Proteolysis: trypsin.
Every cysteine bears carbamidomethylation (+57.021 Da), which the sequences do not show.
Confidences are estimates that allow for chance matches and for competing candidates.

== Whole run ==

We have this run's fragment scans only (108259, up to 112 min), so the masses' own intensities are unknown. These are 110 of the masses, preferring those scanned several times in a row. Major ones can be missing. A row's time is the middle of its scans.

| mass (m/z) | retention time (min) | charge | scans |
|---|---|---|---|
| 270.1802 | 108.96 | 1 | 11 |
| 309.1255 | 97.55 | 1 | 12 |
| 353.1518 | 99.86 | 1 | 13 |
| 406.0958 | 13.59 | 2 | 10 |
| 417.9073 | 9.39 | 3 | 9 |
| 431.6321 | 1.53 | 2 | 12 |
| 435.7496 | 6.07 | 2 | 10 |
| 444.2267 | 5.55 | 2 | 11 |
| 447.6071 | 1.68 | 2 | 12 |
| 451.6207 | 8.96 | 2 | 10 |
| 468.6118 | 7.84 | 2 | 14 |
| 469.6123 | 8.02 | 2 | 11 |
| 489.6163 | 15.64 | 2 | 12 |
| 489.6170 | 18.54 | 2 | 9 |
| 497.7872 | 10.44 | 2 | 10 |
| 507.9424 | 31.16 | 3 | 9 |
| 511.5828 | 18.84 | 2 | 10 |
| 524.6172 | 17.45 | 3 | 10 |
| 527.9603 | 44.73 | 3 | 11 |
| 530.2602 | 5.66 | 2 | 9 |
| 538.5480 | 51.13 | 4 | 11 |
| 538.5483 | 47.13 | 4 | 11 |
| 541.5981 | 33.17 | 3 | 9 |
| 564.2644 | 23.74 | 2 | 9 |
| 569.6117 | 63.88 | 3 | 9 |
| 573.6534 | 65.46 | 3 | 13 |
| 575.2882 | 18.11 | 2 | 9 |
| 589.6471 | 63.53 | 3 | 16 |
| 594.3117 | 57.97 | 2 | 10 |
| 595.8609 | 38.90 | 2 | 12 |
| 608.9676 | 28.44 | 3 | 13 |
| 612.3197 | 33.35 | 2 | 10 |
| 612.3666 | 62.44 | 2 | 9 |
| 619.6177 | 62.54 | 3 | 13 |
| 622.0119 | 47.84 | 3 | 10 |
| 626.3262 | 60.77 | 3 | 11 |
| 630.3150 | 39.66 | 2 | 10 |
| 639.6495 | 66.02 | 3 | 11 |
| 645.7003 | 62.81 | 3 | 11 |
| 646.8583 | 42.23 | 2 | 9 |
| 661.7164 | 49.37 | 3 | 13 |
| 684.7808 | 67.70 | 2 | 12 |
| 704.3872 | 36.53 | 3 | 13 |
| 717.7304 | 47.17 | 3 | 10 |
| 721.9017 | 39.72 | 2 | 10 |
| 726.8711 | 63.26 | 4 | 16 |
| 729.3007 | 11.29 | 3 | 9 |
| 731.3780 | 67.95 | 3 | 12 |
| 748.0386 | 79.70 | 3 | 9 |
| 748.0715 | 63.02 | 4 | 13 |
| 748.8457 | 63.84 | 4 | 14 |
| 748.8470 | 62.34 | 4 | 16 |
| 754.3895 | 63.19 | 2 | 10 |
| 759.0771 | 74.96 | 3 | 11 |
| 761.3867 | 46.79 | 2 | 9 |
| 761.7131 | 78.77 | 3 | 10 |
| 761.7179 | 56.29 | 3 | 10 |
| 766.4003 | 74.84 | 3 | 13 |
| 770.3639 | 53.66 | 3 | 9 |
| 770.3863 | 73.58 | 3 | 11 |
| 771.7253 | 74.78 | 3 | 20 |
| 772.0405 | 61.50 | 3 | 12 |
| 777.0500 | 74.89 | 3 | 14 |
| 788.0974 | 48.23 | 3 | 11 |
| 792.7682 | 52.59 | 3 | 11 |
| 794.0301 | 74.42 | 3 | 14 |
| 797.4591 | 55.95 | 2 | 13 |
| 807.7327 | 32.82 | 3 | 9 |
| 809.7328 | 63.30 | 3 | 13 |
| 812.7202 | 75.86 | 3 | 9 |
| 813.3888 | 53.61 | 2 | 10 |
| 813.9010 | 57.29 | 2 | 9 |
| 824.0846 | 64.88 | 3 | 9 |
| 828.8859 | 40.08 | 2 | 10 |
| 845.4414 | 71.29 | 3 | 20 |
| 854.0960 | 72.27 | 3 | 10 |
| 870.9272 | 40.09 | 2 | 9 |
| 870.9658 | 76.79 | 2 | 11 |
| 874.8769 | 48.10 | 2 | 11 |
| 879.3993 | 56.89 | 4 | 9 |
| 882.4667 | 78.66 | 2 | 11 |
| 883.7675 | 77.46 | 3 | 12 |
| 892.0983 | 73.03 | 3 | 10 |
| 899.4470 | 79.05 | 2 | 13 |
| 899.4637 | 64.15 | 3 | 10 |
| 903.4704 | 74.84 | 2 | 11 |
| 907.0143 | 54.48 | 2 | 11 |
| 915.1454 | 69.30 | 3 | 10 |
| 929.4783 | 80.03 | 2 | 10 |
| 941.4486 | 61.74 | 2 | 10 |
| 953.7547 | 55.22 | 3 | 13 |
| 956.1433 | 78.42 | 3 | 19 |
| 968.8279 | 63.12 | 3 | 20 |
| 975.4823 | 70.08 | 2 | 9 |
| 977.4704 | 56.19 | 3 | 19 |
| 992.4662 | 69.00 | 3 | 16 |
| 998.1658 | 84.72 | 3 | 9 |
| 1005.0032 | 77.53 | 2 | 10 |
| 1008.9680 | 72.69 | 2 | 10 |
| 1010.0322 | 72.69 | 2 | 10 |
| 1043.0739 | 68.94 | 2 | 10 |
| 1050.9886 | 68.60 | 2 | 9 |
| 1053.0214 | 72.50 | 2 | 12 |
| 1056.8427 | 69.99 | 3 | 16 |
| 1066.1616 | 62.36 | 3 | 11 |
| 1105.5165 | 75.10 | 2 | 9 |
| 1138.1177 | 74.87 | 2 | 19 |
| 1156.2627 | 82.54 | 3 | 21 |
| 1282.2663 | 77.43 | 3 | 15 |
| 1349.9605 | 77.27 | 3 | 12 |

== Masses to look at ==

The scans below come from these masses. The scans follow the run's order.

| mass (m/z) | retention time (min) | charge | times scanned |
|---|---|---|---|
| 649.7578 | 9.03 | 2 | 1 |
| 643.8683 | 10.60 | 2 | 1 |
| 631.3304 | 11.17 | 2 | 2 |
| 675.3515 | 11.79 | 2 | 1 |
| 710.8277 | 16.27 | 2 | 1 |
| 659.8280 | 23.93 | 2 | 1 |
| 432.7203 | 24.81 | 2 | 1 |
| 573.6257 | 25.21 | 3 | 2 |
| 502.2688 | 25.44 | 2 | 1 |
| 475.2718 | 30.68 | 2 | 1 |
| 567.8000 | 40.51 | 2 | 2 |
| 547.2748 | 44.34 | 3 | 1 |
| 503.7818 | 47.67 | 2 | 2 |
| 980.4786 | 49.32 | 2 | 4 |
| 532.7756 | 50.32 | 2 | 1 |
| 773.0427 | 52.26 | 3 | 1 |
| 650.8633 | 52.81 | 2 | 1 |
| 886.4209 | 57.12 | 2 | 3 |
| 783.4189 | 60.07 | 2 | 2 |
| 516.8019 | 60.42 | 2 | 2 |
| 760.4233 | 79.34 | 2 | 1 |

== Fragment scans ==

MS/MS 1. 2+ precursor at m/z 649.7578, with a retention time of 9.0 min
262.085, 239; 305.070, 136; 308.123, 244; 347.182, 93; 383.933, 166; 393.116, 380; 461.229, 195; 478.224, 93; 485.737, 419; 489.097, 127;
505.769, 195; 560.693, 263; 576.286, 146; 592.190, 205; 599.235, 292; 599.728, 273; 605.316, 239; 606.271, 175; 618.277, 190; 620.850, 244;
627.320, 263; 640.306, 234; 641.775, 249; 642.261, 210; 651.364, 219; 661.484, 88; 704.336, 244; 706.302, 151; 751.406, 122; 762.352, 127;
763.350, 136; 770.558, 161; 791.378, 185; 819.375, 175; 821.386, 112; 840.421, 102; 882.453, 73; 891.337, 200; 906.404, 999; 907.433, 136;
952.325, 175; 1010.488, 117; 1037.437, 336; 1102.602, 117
Peak annotations: 262.085 b2, 393.116 b3, 599.235 y10(2+), 704.336 y6, 819.375 y7, 906.404 y8, 952.325 b8, 1037.437 y9
Candidate: TCMSDEEVEAK (99%)

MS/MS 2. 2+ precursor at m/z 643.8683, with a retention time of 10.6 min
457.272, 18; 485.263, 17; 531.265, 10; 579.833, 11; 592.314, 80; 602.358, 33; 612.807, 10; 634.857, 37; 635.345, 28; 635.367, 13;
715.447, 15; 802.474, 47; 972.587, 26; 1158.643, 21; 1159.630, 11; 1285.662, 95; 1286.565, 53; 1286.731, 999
Peak annotations: 457.272 a5, 485.263 b5, 579.833 y11(2+), 602.358 y5, 634.857 precursor-H2O(2+), 635.367 precursor-NH3(2+), 715.447 y6, 802.474 y7, 972.587 y9, 1158.643 y11, 1286.731 precursor
Candidate: KGEAVSIGKLER (90%)

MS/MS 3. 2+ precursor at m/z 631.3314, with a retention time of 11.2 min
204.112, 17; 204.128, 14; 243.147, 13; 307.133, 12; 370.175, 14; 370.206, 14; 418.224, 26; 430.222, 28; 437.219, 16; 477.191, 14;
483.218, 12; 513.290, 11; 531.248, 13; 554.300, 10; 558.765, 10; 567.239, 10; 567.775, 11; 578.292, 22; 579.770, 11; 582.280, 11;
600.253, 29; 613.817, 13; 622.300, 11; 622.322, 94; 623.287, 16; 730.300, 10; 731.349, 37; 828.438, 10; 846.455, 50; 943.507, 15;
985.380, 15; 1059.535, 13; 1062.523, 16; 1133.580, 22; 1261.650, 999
Peak annotations: no assignments
Candidate: unknown

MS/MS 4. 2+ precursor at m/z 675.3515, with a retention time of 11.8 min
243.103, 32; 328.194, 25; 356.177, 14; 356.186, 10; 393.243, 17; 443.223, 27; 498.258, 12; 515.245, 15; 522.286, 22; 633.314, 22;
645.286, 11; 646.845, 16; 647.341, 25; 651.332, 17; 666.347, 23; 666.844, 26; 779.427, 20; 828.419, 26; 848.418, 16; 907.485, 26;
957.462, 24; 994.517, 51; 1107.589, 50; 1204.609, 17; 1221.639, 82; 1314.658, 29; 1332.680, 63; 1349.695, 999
Peak annotations: 328.194 a4, 356.186 b4, 393.243 y3, 443.223 b5, 515.245 int(QKEE), 522.286 y4, 633.314 y5-H2O, 646.845 y11(2+), 647.341 y11(2+) 13C, 651.332 y5, 666.347 precursor-H2O(2+), 666.844 precursor-NH3(2+), 779.427 y6, 828.419 b8, 907.485 y7, 957.462 b9, 994.517 y8, 1107.589 y9, 1204.609 y10-NH3, 1221.639 y10, 1349.695 precursor
Candidate: GANLSQKEEFVK (99%)

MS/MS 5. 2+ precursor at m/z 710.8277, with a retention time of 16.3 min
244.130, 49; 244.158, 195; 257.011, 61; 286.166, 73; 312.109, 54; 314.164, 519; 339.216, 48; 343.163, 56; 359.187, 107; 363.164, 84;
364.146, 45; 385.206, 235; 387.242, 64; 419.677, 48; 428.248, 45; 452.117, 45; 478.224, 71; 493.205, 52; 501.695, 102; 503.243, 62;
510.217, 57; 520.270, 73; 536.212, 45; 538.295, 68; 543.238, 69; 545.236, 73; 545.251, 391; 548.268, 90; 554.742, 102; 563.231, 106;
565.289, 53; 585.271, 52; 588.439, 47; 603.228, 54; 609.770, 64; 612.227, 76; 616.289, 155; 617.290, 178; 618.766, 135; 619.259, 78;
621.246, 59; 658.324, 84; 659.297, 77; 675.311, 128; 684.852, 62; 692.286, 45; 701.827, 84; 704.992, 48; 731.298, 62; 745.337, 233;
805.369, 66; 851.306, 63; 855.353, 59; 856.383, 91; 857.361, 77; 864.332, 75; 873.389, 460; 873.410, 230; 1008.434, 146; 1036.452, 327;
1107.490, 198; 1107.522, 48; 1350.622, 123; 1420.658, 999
Peak annotations: 314.164 b3, 359.187 y3, 363.164 int(AYQ), 364.146 int(EAY), 385.206 b4, 510.217 y9-NH3(2+), 520.270 a5, 545.236 y10-H2O(2+), 545.251 y5, 548.268 b5, 609.770 y11-H2O(2+), 616.289 y6, 618.766 y11(2+), 659.297 b6-NH3, 675.311 y12(2+), 701.827 precursor-H2O(2+), 745.337 y7, 805.369 b7, 873.389 y8, 1036.452 y9, 1107.490 y10, 1420.658 precursor
Candidate: ALEAYQEAGEDPK (99%)

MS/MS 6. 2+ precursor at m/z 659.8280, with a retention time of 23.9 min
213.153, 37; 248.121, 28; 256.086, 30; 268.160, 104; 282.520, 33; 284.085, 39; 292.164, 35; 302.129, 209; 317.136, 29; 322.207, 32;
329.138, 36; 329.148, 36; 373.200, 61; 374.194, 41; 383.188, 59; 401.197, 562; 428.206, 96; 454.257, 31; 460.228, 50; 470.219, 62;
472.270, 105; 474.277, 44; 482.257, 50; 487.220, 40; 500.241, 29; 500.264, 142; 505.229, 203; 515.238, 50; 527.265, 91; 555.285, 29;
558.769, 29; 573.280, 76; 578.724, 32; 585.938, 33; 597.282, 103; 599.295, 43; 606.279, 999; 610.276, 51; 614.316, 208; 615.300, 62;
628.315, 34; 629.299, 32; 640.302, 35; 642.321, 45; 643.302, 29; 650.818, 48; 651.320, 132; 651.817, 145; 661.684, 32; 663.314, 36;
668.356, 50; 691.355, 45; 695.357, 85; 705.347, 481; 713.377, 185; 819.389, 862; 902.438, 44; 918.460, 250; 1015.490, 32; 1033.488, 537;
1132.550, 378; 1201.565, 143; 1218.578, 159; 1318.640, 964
Peak annotations: 268.160 b3-H2O, 383.188 b4-H2O, 401.197 b4, 472.270 a5, 482.257 b5-H2O, 487.220 y4-H2O, 500.264 b5, 505.229 y4, 597.282 b6-NH3, 606.279 y5, 614.316 b6, 650.818 precursor-H2O(2+), 651.320 precursor-NH3(2+), 651.817 precursor-NH3(2+) 13C, 695.357 b7-H2O, 705.347 y6, 713.377 b7, 819.389 y7, 918.460 y8, 1015.490 y9-H2O, 1033.488 y9, 1132.550 y10, 1201.565 y11-H2O
Candidate: VSVDVNVTNTDR (99%)

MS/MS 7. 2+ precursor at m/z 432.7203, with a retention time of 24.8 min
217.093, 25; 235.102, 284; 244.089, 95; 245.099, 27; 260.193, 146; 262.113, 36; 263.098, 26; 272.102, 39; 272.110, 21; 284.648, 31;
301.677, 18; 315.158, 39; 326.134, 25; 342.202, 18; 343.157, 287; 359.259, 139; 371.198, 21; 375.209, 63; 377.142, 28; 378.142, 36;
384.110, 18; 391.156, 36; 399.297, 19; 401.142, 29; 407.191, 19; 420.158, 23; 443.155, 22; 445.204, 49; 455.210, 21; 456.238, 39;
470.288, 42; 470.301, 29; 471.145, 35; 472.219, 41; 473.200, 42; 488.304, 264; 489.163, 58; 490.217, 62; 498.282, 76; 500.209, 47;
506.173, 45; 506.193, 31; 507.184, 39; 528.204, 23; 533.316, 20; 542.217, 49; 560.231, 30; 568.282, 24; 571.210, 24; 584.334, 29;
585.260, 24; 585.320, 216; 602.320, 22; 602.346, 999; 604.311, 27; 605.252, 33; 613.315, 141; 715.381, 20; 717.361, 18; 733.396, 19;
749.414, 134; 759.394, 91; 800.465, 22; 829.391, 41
Peak annotations: 235.102 a2, 244.089 int(NE), 260.193 y2, 263.098 b2, 301.677 y5(2+), 342.202 int(EVI), 343.157 int(NEV), 359.259 y3, 375.209 y6(2+), 377.142 b3, 391.156 int(FNE), 456.238 int(NEVI), 470.288 y4-H2O, 488.304 y4, 489.163 b4-NH3, 584.334 y5-H2O, 585.320 y5-NH3, 602.346 y5, 605.252 b5, 749.414 y6
Candidate: DFNEVIK (95%)

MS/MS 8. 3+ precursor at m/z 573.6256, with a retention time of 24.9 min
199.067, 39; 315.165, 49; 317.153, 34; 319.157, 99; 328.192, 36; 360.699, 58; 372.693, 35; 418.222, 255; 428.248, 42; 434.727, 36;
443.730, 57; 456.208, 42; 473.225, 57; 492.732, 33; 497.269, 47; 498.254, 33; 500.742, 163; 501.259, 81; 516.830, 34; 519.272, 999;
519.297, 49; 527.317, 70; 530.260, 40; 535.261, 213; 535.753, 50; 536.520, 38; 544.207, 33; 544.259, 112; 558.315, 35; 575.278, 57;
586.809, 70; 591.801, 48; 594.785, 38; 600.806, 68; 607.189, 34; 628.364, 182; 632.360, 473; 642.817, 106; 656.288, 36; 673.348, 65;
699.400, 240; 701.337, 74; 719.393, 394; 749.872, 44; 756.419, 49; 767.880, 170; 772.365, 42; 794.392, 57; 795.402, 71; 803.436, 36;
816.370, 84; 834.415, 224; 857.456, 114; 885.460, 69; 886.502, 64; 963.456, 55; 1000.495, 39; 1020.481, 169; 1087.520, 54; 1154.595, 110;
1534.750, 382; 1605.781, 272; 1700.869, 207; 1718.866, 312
Peak annotations: 315.165 int(ADK), 319.157 y3, 418.222 y4, 428.248 b4, 434.727 b9-NH3(2+), 473.225 y9-H2O(2+), 500.742 b10(2+), 501.259 y5-H2O, 519.272 y5, 527.317 b5, 535.261 b11-H2O(2+), 535.753 b11-NH3(2+), 544.259 b11(2+), 591.801 b12-H2O(2+), 600.806 b12(2+), 628.364 b6, 632.360 y6, 642.817 b13-NH3(2+), 699.400 b7, 719.393 y7, 749.872 b15-NH3(2+), 756.419 b8, 767.880 y15(2+), 794.392 y16-H2O(2+), 834.415 y8, 885.460 b9, 963.456 y9, 1000.495 b10, 1020.481 y10, 1087.520 b11, 1534.750 y15, 1605.781 y16, 1718.866 precursor
Candidate: LADKVTAGEDSITVDGK (99%)

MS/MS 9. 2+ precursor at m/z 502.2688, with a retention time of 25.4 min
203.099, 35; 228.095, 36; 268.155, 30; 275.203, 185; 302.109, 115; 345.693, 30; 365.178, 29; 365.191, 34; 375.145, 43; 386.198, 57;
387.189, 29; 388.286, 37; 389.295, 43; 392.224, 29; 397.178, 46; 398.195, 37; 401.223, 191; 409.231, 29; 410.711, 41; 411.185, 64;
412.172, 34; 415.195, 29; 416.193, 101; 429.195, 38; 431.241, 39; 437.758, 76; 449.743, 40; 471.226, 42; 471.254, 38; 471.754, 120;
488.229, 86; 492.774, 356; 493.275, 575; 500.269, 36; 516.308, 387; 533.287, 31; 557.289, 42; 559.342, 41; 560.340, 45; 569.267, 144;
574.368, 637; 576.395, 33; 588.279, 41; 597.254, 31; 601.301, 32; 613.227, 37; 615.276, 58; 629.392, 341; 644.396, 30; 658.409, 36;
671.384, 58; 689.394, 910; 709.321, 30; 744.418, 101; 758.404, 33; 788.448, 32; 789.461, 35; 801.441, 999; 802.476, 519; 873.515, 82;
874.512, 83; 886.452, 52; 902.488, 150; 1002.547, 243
Peak annotations: 203.099 b2, 375.145 b4, 386.198 y3-NH3, 401.223 y7(2+), 488.229 b5, 516.308 y4, 629.392 y5, 744.418 y6, 801.441 y7, 902.488 y8
Candidate: TTGDIILDR (80%)

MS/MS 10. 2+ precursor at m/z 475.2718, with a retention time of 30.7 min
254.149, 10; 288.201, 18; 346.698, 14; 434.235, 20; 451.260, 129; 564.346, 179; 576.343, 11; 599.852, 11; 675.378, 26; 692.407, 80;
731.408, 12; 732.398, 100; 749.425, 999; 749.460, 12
Peak annotations: 288.201 y2, 434.235 y3-NH3, 451.260 y3, 564.346 y4, 675.378 y5-NH3, 692.407 y5, 732.398 y6-NH3, 749.425 y6
Candidate: SIGQIYLR (99%)

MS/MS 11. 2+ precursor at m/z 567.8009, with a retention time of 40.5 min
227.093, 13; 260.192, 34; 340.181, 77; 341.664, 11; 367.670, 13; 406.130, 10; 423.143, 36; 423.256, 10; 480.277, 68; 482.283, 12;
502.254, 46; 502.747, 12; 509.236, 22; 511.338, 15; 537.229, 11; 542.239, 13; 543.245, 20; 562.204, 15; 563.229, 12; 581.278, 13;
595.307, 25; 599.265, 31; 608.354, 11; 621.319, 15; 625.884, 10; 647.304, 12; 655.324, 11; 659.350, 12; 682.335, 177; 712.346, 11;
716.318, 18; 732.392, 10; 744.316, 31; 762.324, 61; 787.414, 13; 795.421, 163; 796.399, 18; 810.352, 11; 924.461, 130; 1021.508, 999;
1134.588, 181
Peak annotations: 260.192 y2, 340.181 b3, 423.256 y3, 502.254 y9-H2O(2+), 502.747 y9-NH3(2+), 599.265 int(PEGSVE), 712.346 b7, 795.421 y7, 924.461 y8, 1021.508 y9, 1134.588 precursor
Candidate: LPEGSVEYLK (99%)

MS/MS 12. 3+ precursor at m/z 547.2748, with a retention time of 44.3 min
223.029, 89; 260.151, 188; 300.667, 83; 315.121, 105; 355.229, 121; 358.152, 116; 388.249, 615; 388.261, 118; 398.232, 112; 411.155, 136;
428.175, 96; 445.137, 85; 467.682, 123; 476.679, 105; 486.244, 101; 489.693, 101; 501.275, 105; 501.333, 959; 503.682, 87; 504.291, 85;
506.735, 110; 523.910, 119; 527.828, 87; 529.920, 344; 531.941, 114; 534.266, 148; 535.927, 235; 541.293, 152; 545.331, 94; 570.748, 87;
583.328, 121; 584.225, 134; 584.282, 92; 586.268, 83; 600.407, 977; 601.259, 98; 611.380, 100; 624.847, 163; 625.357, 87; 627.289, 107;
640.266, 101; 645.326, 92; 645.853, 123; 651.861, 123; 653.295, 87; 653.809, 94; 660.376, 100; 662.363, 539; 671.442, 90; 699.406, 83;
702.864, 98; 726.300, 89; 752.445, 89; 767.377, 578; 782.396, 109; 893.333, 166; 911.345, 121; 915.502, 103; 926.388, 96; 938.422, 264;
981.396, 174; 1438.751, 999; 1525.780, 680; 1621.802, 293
Peak annotations: 388.261 y4, 476.679 b9-NH3(2+), 501.333 y5, 583.328 y11(2+), 600.407 y6, 624.847 y12-H2O(2+), 653.295 b13-H2O(2+), 662.363 y13(2+), 671.442 y7, 915.502 y9, 1438.751 y14, 1525.780 y15
Candidate: NSDGTHLDEAVLALGK (99%)

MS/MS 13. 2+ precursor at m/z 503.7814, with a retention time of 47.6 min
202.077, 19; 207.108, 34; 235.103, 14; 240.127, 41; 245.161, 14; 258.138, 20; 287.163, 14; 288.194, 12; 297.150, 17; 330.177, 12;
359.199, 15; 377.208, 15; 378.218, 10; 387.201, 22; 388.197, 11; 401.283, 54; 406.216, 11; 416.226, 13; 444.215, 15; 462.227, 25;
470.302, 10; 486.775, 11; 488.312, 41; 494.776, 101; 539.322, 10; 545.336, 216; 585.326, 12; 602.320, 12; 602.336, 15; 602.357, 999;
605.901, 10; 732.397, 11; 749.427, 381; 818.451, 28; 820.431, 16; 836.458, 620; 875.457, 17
Peak annotations: 258.138 b3, 387.201 b4-H2O, 401.283 y3, 444.215 b5-H2O, 462.227 b5, 470.302 y4-H2O, 488.312 y4, 494.776 precursor-H2O(2+), 545.336 y5, 585.326 y6-NH3, 602.357 y6, 732.397 y7-NH3, 749.427 y7, 818.451 y8-H2O, 836.458 y8
Candidate: GLSFGGSLIR (99%)

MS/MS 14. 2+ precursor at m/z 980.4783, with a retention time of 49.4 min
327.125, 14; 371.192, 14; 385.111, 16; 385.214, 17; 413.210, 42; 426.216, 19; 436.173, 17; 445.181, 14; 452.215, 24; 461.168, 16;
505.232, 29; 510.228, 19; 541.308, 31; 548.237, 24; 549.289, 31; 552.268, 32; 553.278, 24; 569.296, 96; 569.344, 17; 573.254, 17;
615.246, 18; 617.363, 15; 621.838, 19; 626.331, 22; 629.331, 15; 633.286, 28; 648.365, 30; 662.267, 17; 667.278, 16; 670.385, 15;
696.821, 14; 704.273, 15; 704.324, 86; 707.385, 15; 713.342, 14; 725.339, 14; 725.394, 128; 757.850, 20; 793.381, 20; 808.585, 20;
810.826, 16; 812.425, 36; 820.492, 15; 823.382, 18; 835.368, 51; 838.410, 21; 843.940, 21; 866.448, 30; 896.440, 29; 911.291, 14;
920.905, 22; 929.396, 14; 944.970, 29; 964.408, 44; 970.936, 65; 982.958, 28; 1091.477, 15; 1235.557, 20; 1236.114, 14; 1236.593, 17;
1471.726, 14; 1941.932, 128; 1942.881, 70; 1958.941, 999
Peak annotations: no assignments
Candidate: no reliable match

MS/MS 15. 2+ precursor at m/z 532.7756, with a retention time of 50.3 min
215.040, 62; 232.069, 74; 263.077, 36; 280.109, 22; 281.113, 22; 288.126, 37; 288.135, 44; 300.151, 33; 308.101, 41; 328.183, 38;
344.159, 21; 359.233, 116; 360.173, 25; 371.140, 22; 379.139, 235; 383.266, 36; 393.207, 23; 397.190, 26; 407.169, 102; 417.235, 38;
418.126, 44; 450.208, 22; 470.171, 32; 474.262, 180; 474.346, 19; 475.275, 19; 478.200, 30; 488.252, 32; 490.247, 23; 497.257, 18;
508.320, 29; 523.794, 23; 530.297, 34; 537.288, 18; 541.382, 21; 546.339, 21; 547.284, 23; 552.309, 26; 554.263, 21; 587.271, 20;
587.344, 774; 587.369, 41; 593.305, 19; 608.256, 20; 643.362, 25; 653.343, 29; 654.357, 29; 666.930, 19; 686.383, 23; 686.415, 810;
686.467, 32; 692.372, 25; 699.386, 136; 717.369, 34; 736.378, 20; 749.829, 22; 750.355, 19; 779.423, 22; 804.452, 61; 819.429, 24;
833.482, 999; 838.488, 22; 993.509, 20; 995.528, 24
Peak annotations: 232.069 b2, 280.109 int(CF-CO), 300.151 int(LDA), 308.101 int(CF), 328.183 int(VLD), 359.233 y3, 379.139 b3, 407.169 int(CFV), 474.262 y4, 488.252 y8-H2O(2+), 497.257 y8(2+), 587.344 y5, 686.415 y6, 833.482 y7, 993.509 y8
Candidate: ACFVLDAIR (99%)

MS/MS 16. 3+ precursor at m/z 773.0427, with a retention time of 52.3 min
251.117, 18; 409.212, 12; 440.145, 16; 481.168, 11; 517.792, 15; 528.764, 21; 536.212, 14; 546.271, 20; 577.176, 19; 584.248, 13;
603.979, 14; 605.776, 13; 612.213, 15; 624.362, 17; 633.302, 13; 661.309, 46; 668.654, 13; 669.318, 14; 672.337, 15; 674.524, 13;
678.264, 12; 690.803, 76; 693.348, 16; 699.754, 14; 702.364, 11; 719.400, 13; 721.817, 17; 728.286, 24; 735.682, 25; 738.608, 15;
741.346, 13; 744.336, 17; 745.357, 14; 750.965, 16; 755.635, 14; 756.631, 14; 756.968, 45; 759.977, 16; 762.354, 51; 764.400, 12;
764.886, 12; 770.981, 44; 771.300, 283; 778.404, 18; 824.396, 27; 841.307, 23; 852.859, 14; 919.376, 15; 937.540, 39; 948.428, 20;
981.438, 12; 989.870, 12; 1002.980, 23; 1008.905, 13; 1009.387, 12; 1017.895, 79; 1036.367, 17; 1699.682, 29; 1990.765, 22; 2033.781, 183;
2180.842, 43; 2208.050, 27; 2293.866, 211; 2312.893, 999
Peak annotations: 517.792 b10(2+), 661.309 y7, 668.654 y19(3+), 690.803 y13(2+), 744.336 y8-H2O, 762.354 y8, 778.404 b14(2+), 937.540 b9, 948.428 y9
Candidate: ALEPGKEVLPGDYWTGADAAEK (60%)

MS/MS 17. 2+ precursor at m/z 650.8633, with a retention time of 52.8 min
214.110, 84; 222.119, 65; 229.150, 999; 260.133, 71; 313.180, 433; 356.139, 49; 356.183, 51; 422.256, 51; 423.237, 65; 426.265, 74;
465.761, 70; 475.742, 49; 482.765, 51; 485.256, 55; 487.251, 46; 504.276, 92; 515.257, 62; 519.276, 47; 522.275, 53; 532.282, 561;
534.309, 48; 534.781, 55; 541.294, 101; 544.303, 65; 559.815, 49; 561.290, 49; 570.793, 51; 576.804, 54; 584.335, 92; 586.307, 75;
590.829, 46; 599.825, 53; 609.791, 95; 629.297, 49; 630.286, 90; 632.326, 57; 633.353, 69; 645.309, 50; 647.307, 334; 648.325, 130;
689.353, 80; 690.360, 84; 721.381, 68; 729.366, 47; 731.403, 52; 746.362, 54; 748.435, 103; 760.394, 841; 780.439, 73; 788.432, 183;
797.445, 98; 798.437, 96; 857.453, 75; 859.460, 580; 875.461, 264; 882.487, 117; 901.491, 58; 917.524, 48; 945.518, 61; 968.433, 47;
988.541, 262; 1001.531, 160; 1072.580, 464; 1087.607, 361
Peak annotations: 229.150 y2, 313.180 b3, 426.265 b4, 504.276 y5, 541.294 b5, 544.303 y10(2+), 576.804 b11-NH3(2+), 632.326 y6, 797.445 b7, 857.453 y8-H2O, 875.461 y8, 988.541 y9, 1001.531 b9, 1072.580 b10, 1087.607 y10
Candidate: NVVLDKQFGAPL (99%)

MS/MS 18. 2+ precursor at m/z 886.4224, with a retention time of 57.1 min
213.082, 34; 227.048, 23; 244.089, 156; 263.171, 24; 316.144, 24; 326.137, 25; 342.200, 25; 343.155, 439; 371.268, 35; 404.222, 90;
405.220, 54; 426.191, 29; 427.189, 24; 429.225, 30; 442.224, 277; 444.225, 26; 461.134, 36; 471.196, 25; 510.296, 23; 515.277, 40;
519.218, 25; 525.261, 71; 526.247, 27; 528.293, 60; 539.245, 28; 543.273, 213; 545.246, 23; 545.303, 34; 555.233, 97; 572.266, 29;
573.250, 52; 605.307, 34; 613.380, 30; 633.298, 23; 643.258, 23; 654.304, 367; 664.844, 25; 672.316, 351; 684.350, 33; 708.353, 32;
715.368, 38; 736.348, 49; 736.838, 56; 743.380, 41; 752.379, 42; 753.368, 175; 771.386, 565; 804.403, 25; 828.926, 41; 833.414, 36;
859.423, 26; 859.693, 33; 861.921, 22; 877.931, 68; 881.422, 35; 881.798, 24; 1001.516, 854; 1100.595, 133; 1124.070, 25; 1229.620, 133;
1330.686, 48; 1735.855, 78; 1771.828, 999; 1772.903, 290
Peak annotations: no assignments
Candidate: no confident match

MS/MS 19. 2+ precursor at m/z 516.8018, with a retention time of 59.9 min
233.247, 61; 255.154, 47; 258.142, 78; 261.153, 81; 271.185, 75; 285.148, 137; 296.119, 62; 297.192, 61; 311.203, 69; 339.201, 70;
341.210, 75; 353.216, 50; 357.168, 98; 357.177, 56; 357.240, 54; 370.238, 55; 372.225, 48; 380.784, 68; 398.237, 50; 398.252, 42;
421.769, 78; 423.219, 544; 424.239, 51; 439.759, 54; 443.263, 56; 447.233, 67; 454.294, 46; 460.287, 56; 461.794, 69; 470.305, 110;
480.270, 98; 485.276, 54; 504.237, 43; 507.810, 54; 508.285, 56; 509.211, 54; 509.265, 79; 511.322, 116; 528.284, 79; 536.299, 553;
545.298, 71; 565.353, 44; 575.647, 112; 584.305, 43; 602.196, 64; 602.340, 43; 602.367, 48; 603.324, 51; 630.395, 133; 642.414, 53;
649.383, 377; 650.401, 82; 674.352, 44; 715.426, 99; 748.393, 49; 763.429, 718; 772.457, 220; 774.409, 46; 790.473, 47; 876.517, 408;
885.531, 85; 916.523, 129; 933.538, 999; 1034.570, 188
Peak annotations: 258.142 y2-H2O, 398.237 int(GLNL), 423.219 y3, 480.270 b5-NH3, 507.810 precursor-H2O(2+), 508.285 precursor-NH3(2+), 536.299 y4, 649.383 y5, 763.429 y6, 876.517 y7, 916.523 y8-NH3, 933.538 y8
Candidate: VGLNLLFEK (98%)

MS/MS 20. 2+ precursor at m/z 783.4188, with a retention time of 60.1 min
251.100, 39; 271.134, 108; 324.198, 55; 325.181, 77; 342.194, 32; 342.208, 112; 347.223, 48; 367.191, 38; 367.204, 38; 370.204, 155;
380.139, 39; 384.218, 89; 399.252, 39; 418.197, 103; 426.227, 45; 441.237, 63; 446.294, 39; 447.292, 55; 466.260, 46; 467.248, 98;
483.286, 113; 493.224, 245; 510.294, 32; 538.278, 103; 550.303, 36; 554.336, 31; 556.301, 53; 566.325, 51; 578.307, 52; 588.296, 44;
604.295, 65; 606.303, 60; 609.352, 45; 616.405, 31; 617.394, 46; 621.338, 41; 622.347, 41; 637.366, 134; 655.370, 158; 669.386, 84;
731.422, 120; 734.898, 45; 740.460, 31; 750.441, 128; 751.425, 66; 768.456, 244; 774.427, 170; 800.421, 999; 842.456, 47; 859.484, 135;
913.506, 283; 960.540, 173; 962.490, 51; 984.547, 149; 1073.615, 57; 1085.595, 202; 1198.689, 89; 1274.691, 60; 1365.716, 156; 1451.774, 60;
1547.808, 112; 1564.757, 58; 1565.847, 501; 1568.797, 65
Peak annotations: 347.223 y3, 446.294 y4, 493.224 b4, 588.296 b5-H2O, 606.303 b5, 616.405 y6, 731.422 y7, 774.427 precursor-H2O(2+), 842.456 y8-NH3, 859.484 y8, 960.540 y9, 1073.615 y10, 1365.716 y12
Candidate: ISYELTQDGLVISK (99%)

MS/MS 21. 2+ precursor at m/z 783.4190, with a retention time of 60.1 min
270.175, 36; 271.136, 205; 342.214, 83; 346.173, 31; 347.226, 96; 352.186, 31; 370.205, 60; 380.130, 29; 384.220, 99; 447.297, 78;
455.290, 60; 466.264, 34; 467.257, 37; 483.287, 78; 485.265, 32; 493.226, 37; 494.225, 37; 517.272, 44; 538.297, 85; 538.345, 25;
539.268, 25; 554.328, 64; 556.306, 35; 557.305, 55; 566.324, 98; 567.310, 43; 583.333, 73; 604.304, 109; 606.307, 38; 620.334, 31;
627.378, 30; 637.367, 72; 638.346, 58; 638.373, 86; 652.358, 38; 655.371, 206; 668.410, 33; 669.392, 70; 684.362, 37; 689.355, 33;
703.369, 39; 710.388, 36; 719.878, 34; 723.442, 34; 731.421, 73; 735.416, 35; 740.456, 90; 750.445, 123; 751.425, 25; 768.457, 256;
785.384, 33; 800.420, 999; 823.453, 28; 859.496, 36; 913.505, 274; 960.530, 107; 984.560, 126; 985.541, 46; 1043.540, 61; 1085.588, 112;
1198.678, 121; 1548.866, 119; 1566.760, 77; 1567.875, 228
Same precursor as scan 20 and at about the same time. Recurring here: that scan's b4, b5, y3, y7 and y9.
Peak annotations: 346.173 b3-H2O, 347.226 y3, 493.226 b4, 606.307 b5, 689.355 b6-H2O, 731.421 y7, 960.530 y9
Candidate: ISYELTQDGLVISK (90%)

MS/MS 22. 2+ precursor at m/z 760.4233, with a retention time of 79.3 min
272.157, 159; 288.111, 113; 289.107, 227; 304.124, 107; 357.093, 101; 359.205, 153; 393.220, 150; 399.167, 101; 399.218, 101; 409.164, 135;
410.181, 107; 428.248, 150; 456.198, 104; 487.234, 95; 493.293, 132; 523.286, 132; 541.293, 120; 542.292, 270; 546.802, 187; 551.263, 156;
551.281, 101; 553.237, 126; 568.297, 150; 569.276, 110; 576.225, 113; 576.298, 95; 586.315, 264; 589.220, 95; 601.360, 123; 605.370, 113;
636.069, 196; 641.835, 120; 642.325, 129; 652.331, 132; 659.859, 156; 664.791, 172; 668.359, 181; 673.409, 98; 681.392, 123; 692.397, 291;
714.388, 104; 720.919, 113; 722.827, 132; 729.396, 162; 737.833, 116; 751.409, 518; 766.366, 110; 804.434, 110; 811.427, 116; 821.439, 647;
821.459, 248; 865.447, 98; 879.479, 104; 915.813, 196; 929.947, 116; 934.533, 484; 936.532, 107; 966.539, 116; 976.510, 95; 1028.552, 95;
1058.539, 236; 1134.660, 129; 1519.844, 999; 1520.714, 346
Peak annotations: 272.157 b3, 393.220 y3, 428.248 int(NSLL), 456.198 b5-NH3, 568.297 b6-H2O, 586.315 b6, 605.370 y5, 668.359 y12(2+), 681.392 b7-H2O, 692.397 y6, 751.409 precursor-H2O(2+), 821.439 y7, 934.533 y8, 1028.552 b10
Candidate: LASNSLLESLVFAR (99%)

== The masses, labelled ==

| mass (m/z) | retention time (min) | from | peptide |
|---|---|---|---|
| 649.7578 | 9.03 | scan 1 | TCMSDEEVEAK |
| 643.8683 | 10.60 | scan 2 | KGEAVSIGKLER |
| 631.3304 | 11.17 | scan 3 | unlabelled |
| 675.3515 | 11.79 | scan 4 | GANLSQKEEFVK |
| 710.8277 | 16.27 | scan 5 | ALEAYQEAGEDPK |
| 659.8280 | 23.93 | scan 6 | VSVDVNVTNTDR |
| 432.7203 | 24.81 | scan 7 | DFNEVIK |
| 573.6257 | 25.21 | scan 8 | LADKVTAGEDSITVDGK |
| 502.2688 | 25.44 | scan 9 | TTGDIILDR (uncertain) |
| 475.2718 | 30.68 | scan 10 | SIGQIYLR |
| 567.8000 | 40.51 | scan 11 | LPEGSVEYLK |
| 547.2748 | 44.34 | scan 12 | NSDGTHLDEAVLALGK |
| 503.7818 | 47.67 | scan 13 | GLSFGGSLIR |
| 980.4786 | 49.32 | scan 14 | unlabelled |
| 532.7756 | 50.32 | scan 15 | ACFVLDAIR |
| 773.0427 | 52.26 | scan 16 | ALEPGKEVLPGDYWTGADAAEK (uncertain) |
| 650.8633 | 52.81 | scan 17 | NVVLDKQFGAPL |
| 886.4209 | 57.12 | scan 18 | unlabelled |
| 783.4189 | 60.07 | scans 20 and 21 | ISYELTQDGLVISK |
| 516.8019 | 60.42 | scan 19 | VGLNLLFEK |
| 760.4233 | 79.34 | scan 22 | LASNSLLESLVFAR |